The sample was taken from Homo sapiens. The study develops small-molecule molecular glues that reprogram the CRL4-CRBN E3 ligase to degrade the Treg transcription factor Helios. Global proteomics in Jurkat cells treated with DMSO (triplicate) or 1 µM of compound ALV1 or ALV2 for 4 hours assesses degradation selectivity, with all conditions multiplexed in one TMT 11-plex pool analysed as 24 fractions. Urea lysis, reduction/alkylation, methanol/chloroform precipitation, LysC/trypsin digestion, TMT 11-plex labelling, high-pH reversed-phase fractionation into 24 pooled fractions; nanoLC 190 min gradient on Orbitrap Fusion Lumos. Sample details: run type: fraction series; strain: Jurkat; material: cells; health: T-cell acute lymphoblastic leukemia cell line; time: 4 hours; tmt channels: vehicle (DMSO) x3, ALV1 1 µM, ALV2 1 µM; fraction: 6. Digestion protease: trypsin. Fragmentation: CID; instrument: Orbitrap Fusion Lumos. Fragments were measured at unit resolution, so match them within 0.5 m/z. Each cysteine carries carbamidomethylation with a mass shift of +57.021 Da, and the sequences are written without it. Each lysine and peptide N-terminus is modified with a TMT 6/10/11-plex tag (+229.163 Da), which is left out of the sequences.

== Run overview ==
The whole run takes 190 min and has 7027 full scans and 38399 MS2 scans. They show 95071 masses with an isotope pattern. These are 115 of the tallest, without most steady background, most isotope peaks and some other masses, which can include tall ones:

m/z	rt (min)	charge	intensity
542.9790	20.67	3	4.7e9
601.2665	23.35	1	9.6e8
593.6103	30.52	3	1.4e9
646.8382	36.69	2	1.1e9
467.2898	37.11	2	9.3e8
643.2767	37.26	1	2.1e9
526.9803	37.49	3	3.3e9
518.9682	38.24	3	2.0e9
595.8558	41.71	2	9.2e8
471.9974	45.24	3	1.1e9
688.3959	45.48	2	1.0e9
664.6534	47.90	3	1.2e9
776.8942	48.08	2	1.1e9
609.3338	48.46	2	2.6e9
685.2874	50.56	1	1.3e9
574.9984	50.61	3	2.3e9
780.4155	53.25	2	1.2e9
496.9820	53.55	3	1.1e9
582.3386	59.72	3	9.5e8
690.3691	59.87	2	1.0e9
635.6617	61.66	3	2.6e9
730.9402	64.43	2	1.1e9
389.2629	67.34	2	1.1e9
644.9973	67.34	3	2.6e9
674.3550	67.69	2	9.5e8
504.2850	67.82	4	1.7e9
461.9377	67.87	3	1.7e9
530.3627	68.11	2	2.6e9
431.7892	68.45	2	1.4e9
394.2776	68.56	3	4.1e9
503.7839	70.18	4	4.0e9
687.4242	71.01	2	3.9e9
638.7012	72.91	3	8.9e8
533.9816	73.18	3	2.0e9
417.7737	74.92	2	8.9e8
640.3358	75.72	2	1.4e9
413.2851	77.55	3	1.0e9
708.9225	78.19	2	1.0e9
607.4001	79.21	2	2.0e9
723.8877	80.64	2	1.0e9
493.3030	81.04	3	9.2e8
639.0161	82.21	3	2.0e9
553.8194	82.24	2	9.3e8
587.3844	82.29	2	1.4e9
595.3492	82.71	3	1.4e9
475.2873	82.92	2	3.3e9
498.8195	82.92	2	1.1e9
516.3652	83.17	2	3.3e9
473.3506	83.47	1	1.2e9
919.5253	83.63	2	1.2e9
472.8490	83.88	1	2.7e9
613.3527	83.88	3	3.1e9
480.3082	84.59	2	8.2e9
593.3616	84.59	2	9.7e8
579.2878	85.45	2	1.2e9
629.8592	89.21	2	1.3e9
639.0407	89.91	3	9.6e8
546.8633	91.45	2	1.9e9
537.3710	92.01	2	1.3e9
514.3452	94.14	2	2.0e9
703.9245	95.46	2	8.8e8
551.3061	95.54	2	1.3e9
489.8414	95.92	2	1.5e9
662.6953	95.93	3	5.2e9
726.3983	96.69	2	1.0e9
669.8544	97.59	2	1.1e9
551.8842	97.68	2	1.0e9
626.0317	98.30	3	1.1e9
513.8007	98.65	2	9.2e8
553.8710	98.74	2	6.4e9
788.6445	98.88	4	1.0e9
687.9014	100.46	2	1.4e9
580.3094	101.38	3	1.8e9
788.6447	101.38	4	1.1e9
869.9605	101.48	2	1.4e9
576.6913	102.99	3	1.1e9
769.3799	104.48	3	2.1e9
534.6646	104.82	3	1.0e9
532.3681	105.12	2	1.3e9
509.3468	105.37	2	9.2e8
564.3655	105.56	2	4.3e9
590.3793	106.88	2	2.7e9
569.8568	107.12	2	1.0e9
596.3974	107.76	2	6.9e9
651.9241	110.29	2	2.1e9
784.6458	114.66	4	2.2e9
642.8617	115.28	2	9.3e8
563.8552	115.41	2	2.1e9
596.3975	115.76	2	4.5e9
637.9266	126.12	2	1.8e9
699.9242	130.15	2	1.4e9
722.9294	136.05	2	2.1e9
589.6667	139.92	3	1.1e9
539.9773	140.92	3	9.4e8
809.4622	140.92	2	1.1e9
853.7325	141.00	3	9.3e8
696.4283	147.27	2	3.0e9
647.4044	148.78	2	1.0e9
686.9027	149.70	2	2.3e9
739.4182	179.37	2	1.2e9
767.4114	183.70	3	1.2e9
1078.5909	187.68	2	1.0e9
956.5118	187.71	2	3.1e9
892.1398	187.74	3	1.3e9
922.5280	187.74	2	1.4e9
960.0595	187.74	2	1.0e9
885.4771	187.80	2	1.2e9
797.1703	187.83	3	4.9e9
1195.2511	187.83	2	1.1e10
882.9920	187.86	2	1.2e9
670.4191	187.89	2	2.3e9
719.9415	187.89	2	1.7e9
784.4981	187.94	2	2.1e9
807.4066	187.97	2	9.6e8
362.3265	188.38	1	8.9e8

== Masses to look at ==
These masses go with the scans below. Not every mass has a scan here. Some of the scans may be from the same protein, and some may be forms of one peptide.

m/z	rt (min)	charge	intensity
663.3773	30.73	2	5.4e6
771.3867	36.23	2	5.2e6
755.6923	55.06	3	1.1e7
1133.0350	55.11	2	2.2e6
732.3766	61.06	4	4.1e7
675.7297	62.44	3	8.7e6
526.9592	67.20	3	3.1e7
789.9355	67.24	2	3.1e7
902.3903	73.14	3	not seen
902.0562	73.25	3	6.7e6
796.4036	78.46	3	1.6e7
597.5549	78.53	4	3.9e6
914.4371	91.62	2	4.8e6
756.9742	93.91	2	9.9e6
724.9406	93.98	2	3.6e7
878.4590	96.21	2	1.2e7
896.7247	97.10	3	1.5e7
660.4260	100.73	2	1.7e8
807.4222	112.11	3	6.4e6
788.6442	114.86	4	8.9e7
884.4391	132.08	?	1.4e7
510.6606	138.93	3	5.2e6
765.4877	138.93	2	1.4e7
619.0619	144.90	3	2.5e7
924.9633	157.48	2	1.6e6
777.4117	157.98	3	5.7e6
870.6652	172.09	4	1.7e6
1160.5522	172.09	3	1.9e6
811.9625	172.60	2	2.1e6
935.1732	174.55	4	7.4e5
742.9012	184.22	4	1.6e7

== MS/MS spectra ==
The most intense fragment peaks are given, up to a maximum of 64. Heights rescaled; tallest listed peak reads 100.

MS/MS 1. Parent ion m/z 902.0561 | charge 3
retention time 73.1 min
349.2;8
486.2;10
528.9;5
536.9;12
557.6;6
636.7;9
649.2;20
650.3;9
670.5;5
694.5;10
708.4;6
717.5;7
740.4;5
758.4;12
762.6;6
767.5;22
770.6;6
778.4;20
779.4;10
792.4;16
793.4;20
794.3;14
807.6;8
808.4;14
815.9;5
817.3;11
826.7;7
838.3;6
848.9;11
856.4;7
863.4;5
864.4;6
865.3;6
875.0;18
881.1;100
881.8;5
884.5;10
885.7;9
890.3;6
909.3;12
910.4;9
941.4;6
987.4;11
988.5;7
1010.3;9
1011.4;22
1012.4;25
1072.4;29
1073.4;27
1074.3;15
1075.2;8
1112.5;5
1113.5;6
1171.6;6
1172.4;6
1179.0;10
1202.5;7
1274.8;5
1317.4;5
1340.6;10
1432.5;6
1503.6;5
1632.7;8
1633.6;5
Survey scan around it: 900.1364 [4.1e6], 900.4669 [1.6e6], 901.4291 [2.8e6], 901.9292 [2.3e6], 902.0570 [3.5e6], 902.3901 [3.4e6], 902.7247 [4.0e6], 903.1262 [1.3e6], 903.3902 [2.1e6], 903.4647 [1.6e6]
Ions assigned:
486.2,y4
649.2,y5 +Y
778.4,y6 +E
909.3,y7 +M
1072.4,y8 +Y
536.9,y8^2
1171.6,y9 +V
636.7,y10^2 +T
694.5,y11^2 +D
815.9,y14^2 +GAD
856.4,b6
987.4,b7 +M
1202.5,b10 +SGA
1317.4,b11 +D
1432.5,b12 +D
767.5,b13^2 +T
1632.7,b14 +V
817.3,b14^2
1179.0,b19^2
838.3,b6-H2O
1113.5,b9-H2O
758.4,b13-H2O^2
650.3,y5 iso1
779.4,y6 iso1
910.4,y7 iso1
988.5,b7 iso1
1633.6,b14 iso1
Best candidate: FGTM(ox)SSMSGADDTVYMEYHSSR
P(correct): 98%

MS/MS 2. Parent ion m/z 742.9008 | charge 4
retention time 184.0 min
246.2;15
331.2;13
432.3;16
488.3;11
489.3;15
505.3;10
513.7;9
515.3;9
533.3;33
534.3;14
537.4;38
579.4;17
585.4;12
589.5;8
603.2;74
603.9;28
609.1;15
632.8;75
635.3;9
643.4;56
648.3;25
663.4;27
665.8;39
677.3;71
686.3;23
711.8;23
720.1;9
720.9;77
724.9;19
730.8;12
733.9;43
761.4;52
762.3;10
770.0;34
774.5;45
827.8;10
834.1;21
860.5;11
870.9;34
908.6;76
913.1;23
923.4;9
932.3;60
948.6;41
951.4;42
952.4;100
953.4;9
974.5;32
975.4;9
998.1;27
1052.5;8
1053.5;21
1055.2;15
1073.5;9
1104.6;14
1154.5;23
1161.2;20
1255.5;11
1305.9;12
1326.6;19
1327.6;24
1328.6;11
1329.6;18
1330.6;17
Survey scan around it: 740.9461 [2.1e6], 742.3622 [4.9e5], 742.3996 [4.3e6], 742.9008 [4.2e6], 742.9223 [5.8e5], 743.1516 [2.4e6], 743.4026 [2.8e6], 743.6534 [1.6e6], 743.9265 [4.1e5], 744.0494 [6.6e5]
Ions assigned:
246.2,y2 +AR
488.3,y4 +EL
648.3,y5 +C
761.4,y6 +I
860.5,y7 +V
974.5,y8 +N
870.9,y22^3
643.4,b7^2
720.9,b9^2 +PG
770.0,b10^2 +V
834.1,b11^2 +Q
913.1,b13^2 +SA
998.1,b15^2 +AV
1055.2,b16^2 +N
1104.6,b17^2 +V
1161.2,b18^2 +I
331.2,a1
537.4,b5^2 or y9^2
948.6,y18^2 or b14^2
1073.5,y9 or b5
1305.9,y22^2 or b20^2
762.3,y6 iso1
975.4,y8 iso1
Best candidate: EKLEDPDPGVQSAAVNVICELAR
P(correct): 99%

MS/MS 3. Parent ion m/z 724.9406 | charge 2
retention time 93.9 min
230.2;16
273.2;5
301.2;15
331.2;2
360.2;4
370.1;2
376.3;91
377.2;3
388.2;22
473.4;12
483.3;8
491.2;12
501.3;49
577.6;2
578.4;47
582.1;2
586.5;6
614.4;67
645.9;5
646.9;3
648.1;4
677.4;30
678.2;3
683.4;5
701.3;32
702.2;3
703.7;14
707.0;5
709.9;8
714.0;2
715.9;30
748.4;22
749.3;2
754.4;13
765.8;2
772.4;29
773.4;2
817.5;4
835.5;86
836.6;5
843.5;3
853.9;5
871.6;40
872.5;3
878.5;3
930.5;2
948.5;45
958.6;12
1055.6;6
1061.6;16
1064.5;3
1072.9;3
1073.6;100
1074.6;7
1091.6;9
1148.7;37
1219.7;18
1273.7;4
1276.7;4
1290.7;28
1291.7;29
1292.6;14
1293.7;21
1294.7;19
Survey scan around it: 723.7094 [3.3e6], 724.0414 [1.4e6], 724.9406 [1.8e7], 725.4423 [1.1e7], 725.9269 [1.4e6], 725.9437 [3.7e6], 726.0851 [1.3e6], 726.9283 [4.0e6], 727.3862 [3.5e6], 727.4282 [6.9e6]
Ions assigned:
376.3,y1 +K
491.2,y2 +D
578.4,y3 +S
677.4,y4 +V
748.4,y5 +A
835.5,y6 +S
948.5,y7 +I
1061.6,y8 +L
1148.7,y9 +S
301.2,b1 +A
388.2,b2 +S
501.3,b3 +L
614.4,b4 +I
701.3,b5 +S
772.4,b6 +A
871.6,b7 +V
958.6,b8 +S
1073.6,b9 +D
817.5,y6-H2O
930.5,y7-H2O
370.1,b2-H2O
483.3,b3-H2O
683.4,b5-H2O
754.4,b6-H2O
1055.6,b9-H2O
273.2,a1
360.2,a2
586.5,a4
843.5,a7
473.4,a3 or y2-H2O
715.9,precursor-H2O^2
377.2,y1 iso1
678.2,y4 iso1
702.2,b5 iso1
749.3,y5 iso1
773.4,b6 iso1
836.6,y6 iso1
872.5,b7 iso1
1074.6,b9 iso1
Best candidate: ASLISAVSDK
P(correct): 99%

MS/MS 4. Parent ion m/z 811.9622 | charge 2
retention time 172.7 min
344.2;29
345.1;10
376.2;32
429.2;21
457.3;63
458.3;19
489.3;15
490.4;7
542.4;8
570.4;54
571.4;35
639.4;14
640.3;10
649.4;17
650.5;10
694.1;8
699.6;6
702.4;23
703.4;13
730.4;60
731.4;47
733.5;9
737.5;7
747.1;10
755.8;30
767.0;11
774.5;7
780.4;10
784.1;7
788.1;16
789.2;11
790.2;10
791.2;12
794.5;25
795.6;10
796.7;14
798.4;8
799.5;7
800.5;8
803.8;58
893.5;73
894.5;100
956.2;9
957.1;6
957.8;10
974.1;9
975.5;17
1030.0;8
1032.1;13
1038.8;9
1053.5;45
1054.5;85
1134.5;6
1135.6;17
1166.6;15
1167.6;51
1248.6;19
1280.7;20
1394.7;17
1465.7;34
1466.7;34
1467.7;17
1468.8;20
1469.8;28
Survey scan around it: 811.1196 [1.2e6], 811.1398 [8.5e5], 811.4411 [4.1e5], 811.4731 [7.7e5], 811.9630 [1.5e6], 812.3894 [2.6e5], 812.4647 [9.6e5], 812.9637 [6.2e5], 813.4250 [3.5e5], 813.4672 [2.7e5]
Ions assigned:
376.2,y1 +K
489.3,y2 +L
649.4,y3 +C
893.5,y5 +PF
1053.5,y6 +C
1166.6,y7 +L
344.2,b1 +N
457.3,b2 +L
570.4,b3 +L
730.4,b4 +C
1134.5,b7 +PFC
429.2,a2
542.4,a3
702.4,a4
803.8,precursor-NH3^2
458.3,b2 iso1
Best candidate: NLLCPFCLK
P(correct): 99%

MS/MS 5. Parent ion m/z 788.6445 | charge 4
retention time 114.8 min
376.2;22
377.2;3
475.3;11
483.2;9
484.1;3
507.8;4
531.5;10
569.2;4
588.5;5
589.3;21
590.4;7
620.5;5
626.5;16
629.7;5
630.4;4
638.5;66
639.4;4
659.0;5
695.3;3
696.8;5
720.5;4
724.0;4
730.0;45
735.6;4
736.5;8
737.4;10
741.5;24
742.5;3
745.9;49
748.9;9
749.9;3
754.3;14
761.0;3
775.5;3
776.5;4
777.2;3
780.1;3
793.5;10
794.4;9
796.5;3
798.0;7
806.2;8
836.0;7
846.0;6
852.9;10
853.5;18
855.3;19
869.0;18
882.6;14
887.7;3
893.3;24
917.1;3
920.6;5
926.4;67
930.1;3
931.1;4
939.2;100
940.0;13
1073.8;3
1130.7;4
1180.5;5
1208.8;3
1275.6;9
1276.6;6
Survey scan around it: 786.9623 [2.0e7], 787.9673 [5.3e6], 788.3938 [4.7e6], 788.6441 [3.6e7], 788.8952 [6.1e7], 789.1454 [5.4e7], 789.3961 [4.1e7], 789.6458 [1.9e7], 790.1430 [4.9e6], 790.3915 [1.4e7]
Ions assigned:
376.2,y1 +K
475.3,y2 +V
589.3,y4 +GG
736.5,y5 +F
1130.7,b7
1208.8,b18^2
855.3,b19^3 +F
926.4,b22^3 +GGV
377.2,y1 iso1
590.4,y4 iso1
Best candidate: LMYEHNLQRTACNM(ox)TYGSFGGVK
P(correct): 85%
Other candidates: LM(ox)YEHNLQRTACNMTYGSFGGVK (10%)
The fragments leave the site open.

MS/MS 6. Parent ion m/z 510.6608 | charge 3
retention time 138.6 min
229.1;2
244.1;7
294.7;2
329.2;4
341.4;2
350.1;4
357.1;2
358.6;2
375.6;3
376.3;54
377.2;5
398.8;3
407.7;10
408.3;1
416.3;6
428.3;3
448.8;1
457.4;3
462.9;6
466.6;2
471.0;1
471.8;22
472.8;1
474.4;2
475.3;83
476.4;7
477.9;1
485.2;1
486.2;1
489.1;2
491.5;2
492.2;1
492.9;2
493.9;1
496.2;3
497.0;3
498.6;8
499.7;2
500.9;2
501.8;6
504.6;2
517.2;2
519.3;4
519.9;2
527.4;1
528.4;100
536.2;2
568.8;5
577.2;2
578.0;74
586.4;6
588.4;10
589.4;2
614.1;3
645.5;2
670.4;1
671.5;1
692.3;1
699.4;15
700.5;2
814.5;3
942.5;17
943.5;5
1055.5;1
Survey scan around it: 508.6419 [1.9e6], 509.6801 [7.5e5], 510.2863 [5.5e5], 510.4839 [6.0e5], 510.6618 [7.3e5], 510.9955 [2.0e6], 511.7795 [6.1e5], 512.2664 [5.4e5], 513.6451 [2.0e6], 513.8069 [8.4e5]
Ions assigned:
376.3,y1 +K
475.3,y2 +V
588.4,y3 +L
294.7,y3^2
416.3,y5^2 +DQ
329.2,b1 +V
428.3,b2 +V
586.4,b4 +GT
699.4,b5 +I
814.5,b6 +D
942.5,b7 +Q
471.8,b7^2
528.4,b8^2 +L
578.0,b9^2 +V
398.8,b6-H2O^2
462.9,b7-H2O^2
519.3,b8-H2O^2
377.2,y1 iso1
476.4,y2 iso1
589.4,y3 iso1
700.5,b5 iso1
943.5,b7 iso1
Best candidate: VVGTIDQLVK
P(correct): 99%

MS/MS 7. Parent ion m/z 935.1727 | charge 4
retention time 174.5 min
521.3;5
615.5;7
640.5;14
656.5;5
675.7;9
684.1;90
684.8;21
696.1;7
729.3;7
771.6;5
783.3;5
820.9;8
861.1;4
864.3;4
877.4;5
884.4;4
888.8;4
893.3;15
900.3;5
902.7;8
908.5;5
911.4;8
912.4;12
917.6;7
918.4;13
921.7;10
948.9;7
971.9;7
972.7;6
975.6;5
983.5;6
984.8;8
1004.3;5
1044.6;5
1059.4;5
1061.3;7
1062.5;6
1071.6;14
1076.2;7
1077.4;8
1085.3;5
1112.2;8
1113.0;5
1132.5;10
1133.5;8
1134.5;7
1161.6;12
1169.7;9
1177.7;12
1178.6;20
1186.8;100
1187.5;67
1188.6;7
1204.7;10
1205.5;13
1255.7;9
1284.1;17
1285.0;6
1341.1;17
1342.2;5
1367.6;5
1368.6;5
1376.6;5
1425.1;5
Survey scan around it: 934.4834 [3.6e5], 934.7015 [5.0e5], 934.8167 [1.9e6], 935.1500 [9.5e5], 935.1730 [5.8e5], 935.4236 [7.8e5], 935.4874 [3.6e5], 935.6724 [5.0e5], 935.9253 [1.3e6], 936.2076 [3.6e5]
Ions assigned:
783.3,y7
1132.5,y10 +AMF
684.1,y12^2 +PH
1204.7,y21^2
729.3,b7
1186.8,b24^2
893.3,b27^3 +PHA
1169.7,b34^3
1177.7,b24-H2O^2
1133.5,y10 iso1
Best candidate: GSGPSGGSGGGANGTSFSYTFHGDPHAMFAEFFGGR
P(correct): 90%

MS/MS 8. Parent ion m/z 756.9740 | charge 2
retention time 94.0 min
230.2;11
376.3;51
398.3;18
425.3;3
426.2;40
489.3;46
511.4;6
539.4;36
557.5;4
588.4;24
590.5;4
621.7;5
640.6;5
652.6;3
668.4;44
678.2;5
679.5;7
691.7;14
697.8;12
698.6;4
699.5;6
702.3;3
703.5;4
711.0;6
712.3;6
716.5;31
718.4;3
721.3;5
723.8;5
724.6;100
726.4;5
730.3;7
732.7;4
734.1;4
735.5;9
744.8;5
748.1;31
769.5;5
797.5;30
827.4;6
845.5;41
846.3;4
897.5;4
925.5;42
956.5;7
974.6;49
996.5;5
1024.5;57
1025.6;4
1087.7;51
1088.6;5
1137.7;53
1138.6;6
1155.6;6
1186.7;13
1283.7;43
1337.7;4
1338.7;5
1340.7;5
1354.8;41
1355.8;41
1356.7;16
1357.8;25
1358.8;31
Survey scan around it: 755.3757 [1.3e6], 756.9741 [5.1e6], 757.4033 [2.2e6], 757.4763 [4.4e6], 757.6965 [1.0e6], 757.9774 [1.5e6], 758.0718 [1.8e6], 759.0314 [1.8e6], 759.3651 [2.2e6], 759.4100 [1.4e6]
Ions assigned:
376.3,y1 +K
489.3,y2 +I
588.4,y3 +V
716.5,y4 +Q
845.5,y5 +E
974.6,y6 +E
1087.7,y7 +L
1186.7,y8 +V
426.2,b2 +PV
539.4,b3 +L
668.4,b4 +E
797.5,b5 +E
925.5,b6 +Q
1024.5,b7 +V
1137.7,b8 +I
699.5,y4-NH3
956.5,y6-H2O
398.3,a2
511.4,a3
769.5,a5
897.5,a6
748.1,precursor-H2O^2
846.3,y5 iso1
1025.6,b7 iso1
1088.6,y7 iso1
1138.6,b8 iso1
Best candidate: PVLEEQVIK
P(correct): 99%

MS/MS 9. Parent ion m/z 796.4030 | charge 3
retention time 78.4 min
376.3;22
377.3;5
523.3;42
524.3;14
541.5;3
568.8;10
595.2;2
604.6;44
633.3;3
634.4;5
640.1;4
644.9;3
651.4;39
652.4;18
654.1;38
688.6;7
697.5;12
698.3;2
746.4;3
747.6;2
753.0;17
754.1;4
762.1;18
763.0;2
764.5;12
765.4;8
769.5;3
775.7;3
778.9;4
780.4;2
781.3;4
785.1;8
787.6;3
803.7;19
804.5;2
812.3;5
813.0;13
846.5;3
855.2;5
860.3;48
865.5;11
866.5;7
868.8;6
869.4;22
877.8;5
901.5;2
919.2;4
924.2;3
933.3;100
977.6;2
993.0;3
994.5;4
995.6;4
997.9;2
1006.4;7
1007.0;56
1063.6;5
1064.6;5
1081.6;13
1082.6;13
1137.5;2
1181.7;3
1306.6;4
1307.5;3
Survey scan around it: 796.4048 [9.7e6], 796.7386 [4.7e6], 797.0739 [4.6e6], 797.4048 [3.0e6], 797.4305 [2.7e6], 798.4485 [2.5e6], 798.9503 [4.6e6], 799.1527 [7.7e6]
Ions assigned:
376.3,y1 +K
523.3,y2 +F
651.4,y3 +Q
764.5,y4 +L
865.5,y5 +T
994.5,y6 +E
1081.6,y7 +S
568.8,b8^2
604.6,b9^2 +A
1306.6,b10 +V
654.1,b10^2
697.5,b11^2 +S
762.1,b12^2 +E
812.3,b13^2 +T
868.8,b14^2 +L
933.3,b15^2 +Q
1006.4,b16^2 +F
634.4,y3-NH3
746.4,y4-H2O
977.6,y6-NH3
1063.6,y7-H2O
1064.6,y7-NH3
753.0,b12-H2O^2
377.3,y1 iso1
524.3,y2 iso1
652.4,y3 iso1
747.6,y4-H2O iso1
866.5,y5 iso1
1307.5,b10 iso1
Best candidate: YHM(ox)DASGEAVSETLQFK
P(correct): 99%

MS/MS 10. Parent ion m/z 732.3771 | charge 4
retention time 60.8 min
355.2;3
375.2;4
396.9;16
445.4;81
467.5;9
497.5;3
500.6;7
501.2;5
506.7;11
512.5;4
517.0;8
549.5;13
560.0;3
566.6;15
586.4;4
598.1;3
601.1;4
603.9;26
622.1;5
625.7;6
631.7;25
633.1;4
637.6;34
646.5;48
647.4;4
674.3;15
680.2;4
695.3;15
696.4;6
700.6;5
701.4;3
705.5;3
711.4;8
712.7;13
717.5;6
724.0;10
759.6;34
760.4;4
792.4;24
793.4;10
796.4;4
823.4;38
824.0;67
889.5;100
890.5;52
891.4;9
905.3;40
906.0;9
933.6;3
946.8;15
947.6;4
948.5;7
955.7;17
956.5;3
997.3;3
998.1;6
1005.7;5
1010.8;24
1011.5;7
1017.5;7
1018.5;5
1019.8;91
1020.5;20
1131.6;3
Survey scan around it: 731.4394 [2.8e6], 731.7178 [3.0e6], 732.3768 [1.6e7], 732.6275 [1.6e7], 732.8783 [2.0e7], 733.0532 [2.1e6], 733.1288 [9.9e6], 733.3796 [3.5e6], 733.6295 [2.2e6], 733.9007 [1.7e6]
Ions assigned:
695.3,y6
792.4,y7 +P
396.9,y7^2
889.5,y8 +P
445.4,y8^2
1017.5,y9 +Q
586.4,b3 +EVQ
796.4,b5 +PL
933.6,b6 +H
467.5,b6^2
517.0,b7^2 +V
1131.6,b8 +V
566.6,b8^2
646.5,b9^2 +C
759.6,b11^2 +PE
823.4,b12^2 +Q
905.3,b13^2 +Y
955.7,b14^2 +T
1019.8,b15^2 +Q
946.8,b14-H2O^2
1010.8,b15-H2O^2
696.4,y6 iso1
793.4,y7 iso1
890.5,y8 iso1
1018.5,y9 iso1
Best candidate: EVQPLHVVCPEQYTQPPPAQSHR
P(correct): 99%

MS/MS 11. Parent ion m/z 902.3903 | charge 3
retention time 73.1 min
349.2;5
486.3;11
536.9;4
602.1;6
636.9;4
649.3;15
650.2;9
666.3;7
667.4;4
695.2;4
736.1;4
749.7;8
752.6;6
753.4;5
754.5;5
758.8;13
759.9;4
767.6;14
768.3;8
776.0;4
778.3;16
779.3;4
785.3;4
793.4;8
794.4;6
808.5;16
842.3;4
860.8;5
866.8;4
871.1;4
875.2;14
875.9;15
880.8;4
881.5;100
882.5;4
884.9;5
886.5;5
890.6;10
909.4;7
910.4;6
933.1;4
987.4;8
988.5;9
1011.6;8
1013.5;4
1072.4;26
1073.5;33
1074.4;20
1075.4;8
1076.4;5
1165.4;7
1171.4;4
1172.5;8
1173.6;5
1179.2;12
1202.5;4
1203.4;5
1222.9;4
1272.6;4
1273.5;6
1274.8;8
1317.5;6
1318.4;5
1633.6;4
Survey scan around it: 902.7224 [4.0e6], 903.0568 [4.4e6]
Ions assigned:
349.2,y3 +SSR
486.3,y4 +H
649.3,y5 +Y
778.3,y6 +E
909.4,y7 +M
1072.4,y8 +Y
1171.4,y9 +V
1272.6,y10 +T
636.9,y10^2
666.3,b4
987.4,b7 +SSM(ox)
1202.5,b10 +SGA
1317.5,b11 +D
767.6,b13^2 +DT
758.8,b13-H2O^2 or b13-NH3^2
667.4,b4 iso1
779.3,y6 iso1
1318.4,b11 iso1
Best candidate: FGTMSSM(ox)SGADDTVYMEYHSSR isolated at M+1
P(correct): 95%

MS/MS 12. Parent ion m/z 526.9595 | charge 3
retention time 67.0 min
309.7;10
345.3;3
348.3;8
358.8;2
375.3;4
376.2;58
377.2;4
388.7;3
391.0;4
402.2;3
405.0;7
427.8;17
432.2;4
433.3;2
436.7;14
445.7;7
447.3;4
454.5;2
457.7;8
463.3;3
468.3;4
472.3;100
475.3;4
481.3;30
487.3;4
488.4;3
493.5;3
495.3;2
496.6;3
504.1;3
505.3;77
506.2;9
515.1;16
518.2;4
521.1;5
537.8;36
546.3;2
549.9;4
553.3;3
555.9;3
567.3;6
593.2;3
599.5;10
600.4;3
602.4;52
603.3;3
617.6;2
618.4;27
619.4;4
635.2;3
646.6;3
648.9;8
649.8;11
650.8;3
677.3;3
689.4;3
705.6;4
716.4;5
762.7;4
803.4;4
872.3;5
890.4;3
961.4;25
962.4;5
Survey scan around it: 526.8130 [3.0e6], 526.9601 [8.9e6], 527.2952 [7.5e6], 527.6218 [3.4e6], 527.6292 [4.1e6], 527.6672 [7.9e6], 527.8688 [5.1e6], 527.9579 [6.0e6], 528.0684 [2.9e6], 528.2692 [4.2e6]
Ions assigned:
376.2,y1 +K
505.3,y2 +E
618.4,y3 +L
309.7,y3^2
689.4,y4 +A
388.7,y5^2 +S
432.2,y6^2 +S
553.3,y8^2 +EL
716.4,b4
803.4,b5 +S
890.4,b6 +S
961.4,b7 +A
481.3,b7^2
537.8,b8^2 +L
602.4,b9^2 +E
436.7,b6-H2O^2
472.3,b7-H2O^2
377.2,y1 iso1
506.2,y2 iso1
619.4,y3 iso1
962.4,b7 iso1
Best candidate: DEELSSALEK
P(correct): 99%

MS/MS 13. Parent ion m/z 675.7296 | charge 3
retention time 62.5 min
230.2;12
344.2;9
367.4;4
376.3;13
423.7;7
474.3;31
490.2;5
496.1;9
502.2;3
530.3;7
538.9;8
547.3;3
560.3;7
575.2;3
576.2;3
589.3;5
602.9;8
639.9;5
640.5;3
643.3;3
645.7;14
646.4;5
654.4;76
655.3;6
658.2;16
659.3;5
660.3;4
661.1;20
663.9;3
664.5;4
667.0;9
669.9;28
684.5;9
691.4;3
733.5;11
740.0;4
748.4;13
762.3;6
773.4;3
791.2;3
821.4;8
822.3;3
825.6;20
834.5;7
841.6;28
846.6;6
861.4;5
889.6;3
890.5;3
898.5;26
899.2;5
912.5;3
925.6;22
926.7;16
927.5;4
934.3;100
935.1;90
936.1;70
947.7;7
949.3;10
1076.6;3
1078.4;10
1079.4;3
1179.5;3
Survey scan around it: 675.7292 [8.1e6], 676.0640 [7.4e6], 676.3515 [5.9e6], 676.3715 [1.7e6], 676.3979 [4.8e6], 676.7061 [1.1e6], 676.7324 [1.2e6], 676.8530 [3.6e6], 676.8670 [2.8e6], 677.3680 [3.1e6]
Ions assigned:
376.3,y1 +K
733.5,y2 +K
846.6,y3 +I
423.7,y3^2
947.7,y4 +T
474.3,y4^2
1076.6,y5 +E
538.9,y5^2
602.9,y6^2 +Q
684.5,y7^2 +Y
748.4,y8^2 +Q
841.6,y9^2 +W
344.2,b1 +N
530.3,b2 +W
658.2,b3 +Q
821.4,b4 +Y
949.3,b5 +Q
1078.4,b6 +E
1179.5,b7 +T
825.6,b9^2 +IK
502.2,a2
669.9,precursor-H2O^3
659.3,b3 iso1
822.3,b4 iso1
1079.4,b6 iso1
Best candidate: NWQYQETIKK
P(correct): 99%

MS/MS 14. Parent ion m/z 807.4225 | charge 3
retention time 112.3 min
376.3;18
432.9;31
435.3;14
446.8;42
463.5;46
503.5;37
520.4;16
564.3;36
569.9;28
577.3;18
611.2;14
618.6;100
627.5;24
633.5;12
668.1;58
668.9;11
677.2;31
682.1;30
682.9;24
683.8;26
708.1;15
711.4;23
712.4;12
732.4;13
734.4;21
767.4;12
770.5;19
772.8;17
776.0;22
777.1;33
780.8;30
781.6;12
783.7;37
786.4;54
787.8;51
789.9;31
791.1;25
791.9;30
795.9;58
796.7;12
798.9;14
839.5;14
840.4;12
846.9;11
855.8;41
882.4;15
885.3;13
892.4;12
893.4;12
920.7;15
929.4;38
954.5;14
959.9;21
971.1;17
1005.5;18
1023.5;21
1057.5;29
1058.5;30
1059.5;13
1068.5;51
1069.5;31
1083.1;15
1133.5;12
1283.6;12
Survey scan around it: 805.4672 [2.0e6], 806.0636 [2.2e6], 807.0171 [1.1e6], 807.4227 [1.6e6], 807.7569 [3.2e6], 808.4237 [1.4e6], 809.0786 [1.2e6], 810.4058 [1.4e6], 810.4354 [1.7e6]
Ions assigned: no assignments
Best candidate: unidentified

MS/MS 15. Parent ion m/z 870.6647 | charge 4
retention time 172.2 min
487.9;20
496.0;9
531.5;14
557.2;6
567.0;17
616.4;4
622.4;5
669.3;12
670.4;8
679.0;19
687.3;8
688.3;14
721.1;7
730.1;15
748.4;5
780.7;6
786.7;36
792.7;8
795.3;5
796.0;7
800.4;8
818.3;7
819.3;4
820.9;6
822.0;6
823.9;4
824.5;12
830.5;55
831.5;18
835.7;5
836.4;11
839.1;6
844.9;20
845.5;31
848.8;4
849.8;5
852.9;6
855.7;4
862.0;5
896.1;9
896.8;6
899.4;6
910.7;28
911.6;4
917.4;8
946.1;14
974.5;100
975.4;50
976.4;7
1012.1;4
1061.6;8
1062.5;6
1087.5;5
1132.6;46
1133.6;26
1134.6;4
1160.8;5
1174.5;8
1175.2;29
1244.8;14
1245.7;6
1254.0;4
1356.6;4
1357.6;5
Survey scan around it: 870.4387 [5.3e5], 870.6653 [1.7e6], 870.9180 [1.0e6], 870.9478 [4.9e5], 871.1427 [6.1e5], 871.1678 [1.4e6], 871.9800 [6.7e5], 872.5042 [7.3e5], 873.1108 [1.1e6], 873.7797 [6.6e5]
Ions assigned:
748.4,y6
974.5,y8 +PE
487.9,y8^2
1087.5,y9 +I
830.5,y15^2
946.1,y17^2 +VM
1174.5,y21^2
616.4,b3 +LCL
496.0,b7^2
1061.6,b8 +A
531.5,b8^2
1132.6,b9 +A
567.0,b9^2
730.1,b12^2 +PQT
910.7,b15^2 +MVM
1244.8,b22-H2O^2
975.4,y8 iso1
1062.5,b8 iso1
1133.6,b9 iso1
Best candidate: LCLSTDAAAPQTMVMPGGCTTIPESDLEER
P(correct): 90%

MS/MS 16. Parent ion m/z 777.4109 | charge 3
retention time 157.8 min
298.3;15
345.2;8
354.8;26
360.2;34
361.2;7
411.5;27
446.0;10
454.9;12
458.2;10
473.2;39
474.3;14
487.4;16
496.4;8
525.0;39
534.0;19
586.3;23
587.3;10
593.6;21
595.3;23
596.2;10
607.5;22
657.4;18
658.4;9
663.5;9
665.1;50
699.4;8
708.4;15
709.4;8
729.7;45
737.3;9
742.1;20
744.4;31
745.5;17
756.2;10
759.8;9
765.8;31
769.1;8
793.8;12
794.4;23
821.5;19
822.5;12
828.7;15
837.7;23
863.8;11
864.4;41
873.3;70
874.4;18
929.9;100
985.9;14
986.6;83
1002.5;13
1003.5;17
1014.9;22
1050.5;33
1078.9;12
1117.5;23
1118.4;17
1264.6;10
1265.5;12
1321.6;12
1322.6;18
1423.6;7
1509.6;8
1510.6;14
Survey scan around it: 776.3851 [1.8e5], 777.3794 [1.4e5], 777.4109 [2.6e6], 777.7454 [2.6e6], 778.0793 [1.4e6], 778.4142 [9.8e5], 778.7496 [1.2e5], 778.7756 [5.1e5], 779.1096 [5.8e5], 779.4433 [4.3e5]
Ions assigned:
360.2,y4
473.2,y5 +L
586.3,y6 +I
657.4,y7 +A
744.4,y8 +S
1002.5,y10 +EE
1117.5,y11 +D
1264.6,y12 +F
1321.6,y13 +G
1509.6,y15 +ST
345.2,b1 +D
458.2,b2 +L
595.3,b3 +H
298.3,b3^2
708.4,b4 +I
354.8,b4^2
821.5,b5 +I
411.5,b5^2
454.9,b6^2 +S
534.0,b8^2 +TG
607.5,b9^2 +F
665.1,b10^2 +D
729.7,b11^2 +E
793.8,b12^2 +E
837.7,b13^2 +S
929.9,b15^2 +AI
985.9,b16^2 +L
1014.9,b17^2 +G
1078.9,b19^2 +AG
873.3,y9 or b14^2
361.2,y4 iso1
474.3,y5 iso1
587.3,y6 iso1
596.2,b3 iso1
658.4,y7 iso1
709.4,b4 iso1
745.5,y8 iso1
822.5,b5 iso1
1118.4,y11 iso1
Best candidate: DLHIISTGFDEESAILGAGR
P(correct): 99%

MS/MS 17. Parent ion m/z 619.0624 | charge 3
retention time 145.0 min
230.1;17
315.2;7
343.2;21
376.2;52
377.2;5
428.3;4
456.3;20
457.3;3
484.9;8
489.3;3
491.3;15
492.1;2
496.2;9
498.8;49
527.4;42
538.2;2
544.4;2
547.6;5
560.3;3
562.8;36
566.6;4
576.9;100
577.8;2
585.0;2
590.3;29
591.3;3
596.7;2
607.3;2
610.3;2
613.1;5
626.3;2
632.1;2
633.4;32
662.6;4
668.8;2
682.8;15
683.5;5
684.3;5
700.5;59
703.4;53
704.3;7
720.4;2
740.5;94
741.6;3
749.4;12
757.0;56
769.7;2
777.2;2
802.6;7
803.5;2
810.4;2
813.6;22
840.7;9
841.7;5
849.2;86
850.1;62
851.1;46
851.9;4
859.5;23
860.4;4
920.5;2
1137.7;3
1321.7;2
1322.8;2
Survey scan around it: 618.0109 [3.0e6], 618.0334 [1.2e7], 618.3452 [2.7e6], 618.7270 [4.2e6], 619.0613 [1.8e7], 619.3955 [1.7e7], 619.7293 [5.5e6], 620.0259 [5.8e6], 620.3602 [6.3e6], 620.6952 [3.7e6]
Ions assigned:
489.3,y4
527.4,y9^2
576.9,y10^2 +V
633.4,y11^2 +I
682.8,y12^2 +V
740.5,b11^2
840.7,b13^2 +SL
Best candidate: M(ox)LVIVVLPVRNSLR isolated at M+1
P(correct): 75%

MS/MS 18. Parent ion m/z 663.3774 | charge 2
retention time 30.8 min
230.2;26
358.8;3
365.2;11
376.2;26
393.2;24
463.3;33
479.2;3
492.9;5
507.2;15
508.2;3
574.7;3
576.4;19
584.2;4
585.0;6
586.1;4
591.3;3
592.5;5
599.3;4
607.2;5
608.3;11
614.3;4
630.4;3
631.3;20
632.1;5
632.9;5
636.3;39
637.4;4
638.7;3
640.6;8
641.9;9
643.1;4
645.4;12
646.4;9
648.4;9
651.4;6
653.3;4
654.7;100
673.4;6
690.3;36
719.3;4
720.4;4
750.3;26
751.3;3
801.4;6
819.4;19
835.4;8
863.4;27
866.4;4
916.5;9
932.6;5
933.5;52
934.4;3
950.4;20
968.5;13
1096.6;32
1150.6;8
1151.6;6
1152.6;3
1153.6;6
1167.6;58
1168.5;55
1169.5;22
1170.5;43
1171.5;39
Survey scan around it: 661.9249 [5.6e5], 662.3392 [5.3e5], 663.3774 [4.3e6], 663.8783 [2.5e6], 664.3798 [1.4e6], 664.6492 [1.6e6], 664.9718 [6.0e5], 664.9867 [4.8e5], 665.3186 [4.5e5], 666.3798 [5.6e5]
Ions assigned:
376.2,y1 +K
463.3,y2 +S
576.4,y3 +L
690.3,y4 +N
819.4,y5 +E
933.5,y6 +N
393.2,b1 +Y
507.2,b2 +N
636.3,b3 +E
750.3,b4 +N
863.4,b5 +L
950.4,b6 +S
673.4,y4-NH3
801.4,y5-H2O
916.5,y6-NH3
365.2,a1
479.2,a2
608.3,a3
835.4,a5
654.7,precursor-H2O^2
508.2,b2 iso1
637.4,b3 iso1
751.3,b4 iso1
934.4,y6 iso1
Best candidate: YNENLSK
P(correct): 99%

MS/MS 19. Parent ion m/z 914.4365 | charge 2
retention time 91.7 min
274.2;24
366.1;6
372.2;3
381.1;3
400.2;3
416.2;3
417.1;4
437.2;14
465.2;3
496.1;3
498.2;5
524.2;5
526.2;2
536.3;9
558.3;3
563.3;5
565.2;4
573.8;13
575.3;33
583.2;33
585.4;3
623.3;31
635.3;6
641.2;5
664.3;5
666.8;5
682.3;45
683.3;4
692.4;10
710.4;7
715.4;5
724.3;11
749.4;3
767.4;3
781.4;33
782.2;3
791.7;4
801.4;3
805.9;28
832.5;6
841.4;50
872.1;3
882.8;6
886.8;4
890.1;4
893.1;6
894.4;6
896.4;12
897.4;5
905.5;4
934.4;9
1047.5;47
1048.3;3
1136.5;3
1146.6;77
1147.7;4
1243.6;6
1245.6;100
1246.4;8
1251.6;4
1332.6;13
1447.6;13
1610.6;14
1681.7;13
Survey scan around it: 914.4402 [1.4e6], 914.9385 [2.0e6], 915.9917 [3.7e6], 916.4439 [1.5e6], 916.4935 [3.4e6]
Ions assigned:
381.1,y3 +YAQ
496.1,y4 +D
583.2,y5 +S
682.3,y6 +V
781.4,y7 +V
894.4,y8 +I
1136.5,y10 +NQ
1251.6,y11 +D
692.4,b4
934.4,b6 +NQ
1047.5,b7 +I
1146.6,b8 +V
1245.6,b9 +V
1332.6,b10 +S
1447.6,b11 +D
1610.6,b12 +Y
1681.7,b13 +A
565.2,y5-H2O
905.5,precursor-H2O^2
683.3,y6 iso1
782.2,y7 iso1
1048.3,b7 iso1
1147.7,b8 iso1
1246.4,b9 iso1
Best candidate: TDMDNQIVVSDYAQ
P(correct): 99%

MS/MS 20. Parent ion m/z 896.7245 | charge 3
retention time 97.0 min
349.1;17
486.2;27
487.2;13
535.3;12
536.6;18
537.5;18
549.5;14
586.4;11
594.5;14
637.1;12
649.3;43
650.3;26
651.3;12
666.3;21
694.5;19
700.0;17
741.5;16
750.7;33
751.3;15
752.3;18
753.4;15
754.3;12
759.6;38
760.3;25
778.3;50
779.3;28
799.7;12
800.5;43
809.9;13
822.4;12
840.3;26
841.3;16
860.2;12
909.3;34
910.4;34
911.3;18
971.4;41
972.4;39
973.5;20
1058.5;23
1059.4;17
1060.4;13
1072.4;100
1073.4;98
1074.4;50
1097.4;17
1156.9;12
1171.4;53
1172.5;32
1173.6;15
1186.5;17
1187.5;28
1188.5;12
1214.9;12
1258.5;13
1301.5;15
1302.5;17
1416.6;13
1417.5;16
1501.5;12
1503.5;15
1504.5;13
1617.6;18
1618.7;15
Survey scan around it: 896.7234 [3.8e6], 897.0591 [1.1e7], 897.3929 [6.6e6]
Compared with scan 1, the neutral mass is about 15.99 Da lighter. The peaks in common include scan 1's y4, y5, y6, y7, y8, y9 and y11^2. Shifted by that mass: that scan's b6 to 840.3, b7 to 971.4, b10 to 1186.5, b11 to 1301.5, b12 to 1416.6.
Ions assigned:
349.1,y3 +SSR
486.2,y4 +H
649.3,y5 +Y
778.3,y6 +E
909.3,y7 +M
1072.4,y8 +Y
1171.4,y9 +V
586.4,y9^2
694.5,y11^2 +DT
1156.9,y21^2
535.3,b3 +FGT
666.3,b4 +M
840.3,b6 +SS
971.4,b7 +M
1058.5,b8 +S
1186.5,b10 +GA
1301.5,b11 +D
1416.6,b12 +D
759.6,b13^2 +T
760.3,y6-H2O
822.4,b6-H2O
1097.4,b9-H2O
779.3,y6 iso1
841.3,b6 iso1
1059.4,b8 iso1
1172.5,y9 iso1
Best candidate: FGTMSSMSGADDTVYMEYHSSR
P(correct): 99%

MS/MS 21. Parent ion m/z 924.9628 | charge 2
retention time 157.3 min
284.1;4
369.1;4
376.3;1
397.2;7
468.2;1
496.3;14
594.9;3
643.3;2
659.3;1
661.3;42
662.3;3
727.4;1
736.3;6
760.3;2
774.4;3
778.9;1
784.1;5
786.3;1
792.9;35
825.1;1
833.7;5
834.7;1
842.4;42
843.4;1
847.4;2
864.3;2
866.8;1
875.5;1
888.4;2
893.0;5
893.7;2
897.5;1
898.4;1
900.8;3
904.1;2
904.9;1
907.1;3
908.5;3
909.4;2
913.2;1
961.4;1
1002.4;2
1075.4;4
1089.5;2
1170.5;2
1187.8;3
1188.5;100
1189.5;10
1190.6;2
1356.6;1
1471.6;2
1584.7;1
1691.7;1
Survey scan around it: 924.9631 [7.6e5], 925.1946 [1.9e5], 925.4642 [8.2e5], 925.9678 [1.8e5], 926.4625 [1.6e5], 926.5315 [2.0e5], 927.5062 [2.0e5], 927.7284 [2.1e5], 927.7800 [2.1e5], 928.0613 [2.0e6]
Ions assigned:
661.3,y6
774.4,y7 +I
1002.4,y9 +NN
659.3,b4
847.4,b6 +TS
961.4,b7 +N
1075.4,b8 +N
1188.5,b9 +I
1584.7,b13
1170.5,b9-H2O
662.3,y6 iso1
1189.5,b9 iso1
Best candidate: EGDQTSNNIPADIVF
P(correct): 99%

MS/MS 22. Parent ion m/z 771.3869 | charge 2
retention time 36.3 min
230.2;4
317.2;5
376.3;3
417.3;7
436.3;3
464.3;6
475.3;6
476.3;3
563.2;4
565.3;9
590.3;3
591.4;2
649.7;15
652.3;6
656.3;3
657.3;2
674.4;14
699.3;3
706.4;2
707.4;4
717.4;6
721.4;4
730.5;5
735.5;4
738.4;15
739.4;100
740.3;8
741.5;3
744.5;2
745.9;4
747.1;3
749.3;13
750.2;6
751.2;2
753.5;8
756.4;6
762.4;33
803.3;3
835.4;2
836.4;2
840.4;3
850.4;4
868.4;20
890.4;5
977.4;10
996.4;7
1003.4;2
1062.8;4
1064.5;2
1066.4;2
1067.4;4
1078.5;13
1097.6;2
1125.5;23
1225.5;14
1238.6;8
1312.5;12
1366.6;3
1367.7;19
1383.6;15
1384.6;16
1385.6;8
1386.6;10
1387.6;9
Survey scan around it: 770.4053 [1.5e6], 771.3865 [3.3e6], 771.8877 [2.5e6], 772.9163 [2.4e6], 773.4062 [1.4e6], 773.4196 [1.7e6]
Ions assigned:
417.3,y3 +LER
674.4,y5 +QE
803.3,y6 +E
890.4,y7 +S
977.4,y8 +S
1078.5,y9 +T
1225.5,y10 +F
317.2,b1 +S
464.3,b2 +F
565.3,b3 +T
652.3,b4 +S
739.4,b5 +S
868.4,b6 +E
996.4,b7 +Q
1125.5,b8 +E
1238.6,b9 +L
1367.7,b10 +E
656.3,y5-H2O
721.4,b5-H2O
850.4,b6-H2O
436.3,a2
840.4,a6
1097.6,a8
762.4,precursor-H2O^2
740.3,b5 iso1
Best candidate: SFTSSEQELER
P(correct): 99%

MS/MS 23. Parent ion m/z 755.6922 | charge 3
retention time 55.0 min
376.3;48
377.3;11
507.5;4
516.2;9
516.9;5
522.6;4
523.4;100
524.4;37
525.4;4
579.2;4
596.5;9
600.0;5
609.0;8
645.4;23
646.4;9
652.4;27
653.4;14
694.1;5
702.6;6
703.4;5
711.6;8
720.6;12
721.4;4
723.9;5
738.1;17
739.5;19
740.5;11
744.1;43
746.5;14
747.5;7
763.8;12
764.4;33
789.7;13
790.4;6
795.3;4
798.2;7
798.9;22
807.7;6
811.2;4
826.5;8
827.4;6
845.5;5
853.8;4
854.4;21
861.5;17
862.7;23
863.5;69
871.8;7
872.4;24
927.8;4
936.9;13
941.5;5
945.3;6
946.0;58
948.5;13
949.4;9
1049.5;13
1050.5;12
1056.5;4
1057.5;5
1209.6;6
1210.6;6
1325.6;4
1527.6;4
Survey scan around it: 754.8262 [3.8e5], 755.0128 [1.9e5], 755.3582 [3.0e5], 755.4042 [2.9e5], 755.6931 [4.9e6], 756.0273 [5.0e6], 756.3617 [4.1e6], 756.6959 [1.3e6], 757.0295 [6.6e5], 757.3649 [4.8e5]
Ions assigned:
376.3,y1 +K
523.4,y2 +F
652.4,y3 +E
739.5,y4 +S
826.5,y5 +S
941.5,y6 +D
1056.5,y7 +D
609.0,y8^2 +C
811.2,y12^2
645.4,b4
746.5,b5 +T
861.5,b6 +D
948.5,b7 +S
1049.5,b8 +T
1209.6,b9 +C
720.6,b11^2 +DD
763.8,b12^2 +S
945.3,b15^2 +SEF
516.2,b8-H2O^2
596.5,b9-H2O^2
377.3,y1 iso1
524.4,y2 iso1
646.4,b4 iso1
653.4,y3 iso1
740.5,y4 iso1
747.5,b5 iso1
949.4,b7 iso1
Best candidate: TNSLTDSTCDDSSEFK
P(correct): 99%

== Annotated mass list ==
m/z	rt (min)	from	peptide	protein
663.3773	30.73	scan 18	YNENLSK	CIT
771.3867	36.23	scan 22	SFTSSEQELER	KTN1
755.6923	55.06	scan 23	TNSLTDSTCDDSSEFK	MYCBP2
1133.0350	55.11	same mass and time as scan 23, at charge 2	TNSLTDSTCDDSSEFK	MYCBP2
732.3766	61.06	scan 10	EVQPLHVVCPEQYTQPPPAQSHR	INTS9
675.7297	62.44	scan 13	NWQYQETIKK	PSMD6
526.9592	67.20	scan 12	DEELSSALEK	TSG101
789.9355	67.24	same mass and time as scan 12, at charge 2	DEELSSALEK	TSG101
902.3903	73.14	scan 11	FGTMSSM(ox)SGADDTVYMEYHSSR isolated at M+1	ERCC3
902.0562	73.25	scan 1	FGTM(ox)SSMSGADDTVYMEYHSSR	ERCC3
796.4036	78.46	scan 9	YHM(ox)DASGEAVSETLQFK	SUGP2
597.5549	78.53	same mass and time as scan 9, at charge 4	YHM(ox)DASGEAVSETLQFK	SUGP2
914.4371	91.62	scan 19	TDMDNQIVVSDYAQ	CCT4
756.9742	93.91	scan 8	PVLEEQVIK	KTN1
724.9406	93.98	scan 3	ASLISAVSDK	TSG101
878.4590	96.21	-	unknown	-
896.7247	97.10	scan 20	FGTMSSMSGADDTVYMEYHSSR	ERCC3
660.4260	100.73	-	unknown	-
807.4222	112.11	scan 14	unknown	-
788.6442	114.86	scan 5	LMYEHNLQRTACNM(ox)TYGSFGGVK (site uncertain)	BBS9
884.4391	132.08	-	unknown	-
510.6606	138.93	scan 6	VVGTIDQLVK	SUGP2
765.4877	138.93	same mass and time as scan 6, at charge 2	VVGTIDQLVK	SUGP2
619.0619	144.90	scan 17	M(ox)LVIVVLPVRNSLR isolated at M+1 (uncertain)	MYCBP2, if the peptide is right
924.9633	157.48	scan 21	EGDQTSNNIPADIVF	DNAJB1
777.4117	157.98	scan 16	DLHIISTGFDEESAILGAGR	MYCBP2
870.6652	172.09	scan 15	LCLSTDAAAPQTMVMPGGCTTIPESDLEER	BBS9
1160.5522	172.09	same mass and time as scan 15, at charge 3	LCLSTDAAAPQTMVMPGGCTTIPESDLEER	BBS9
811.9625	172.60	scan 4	NLLCPFCLK	ZNF280D (or a close relative)
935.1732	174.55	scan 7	GSGPSGGSGGGANGTSFSYTFHGDPHAMFAEFFGGR	DNAJB1
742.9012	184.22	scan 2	EKLEDPDPGVQSAAVNVICELAR	AP3D1

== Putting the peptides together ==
- Scans 3 and 12: 2 peptides of Tumor susceptibility gene 101 protein (TSG101, Q99816). These scans cover residues 228-237 and 295-304 of its 390 residues.
- Scans 5 and 15: 2 peptides of Protein PTHB1 (BBS9, Q3SYG4). These scans cover residues 125-147 and 825-854 of its 887 residues.
- Scans 6 and 9: 2 peptides of SURP and G-patch domain-containing protein 2 (SUGP2, Q8IX01). These scans cover residues 22-38 and 586-595 of its 1082 residues.
- Scans 7 and 21: 2 peptides of DnaJ homolog subfamily B member 1 (DNAJB1, P25685). These scans cover residues 74-109 and 223-237 of its 340 residues.
- Scans 8 and 22: 2 peptides of Kinectin (KTN1, Q86UP2). These scans cover residues 123-131 and 1181-1191 of its 1357 residues.
- Scans 16 and 23: 2 peptides of E3 ubiquitin-protein ligase MYCBP2 (MYCBP2, O75592). These scans cover residues 519-538 and 2943-2958 of its 4678 residues. Scan 17 may belong here too.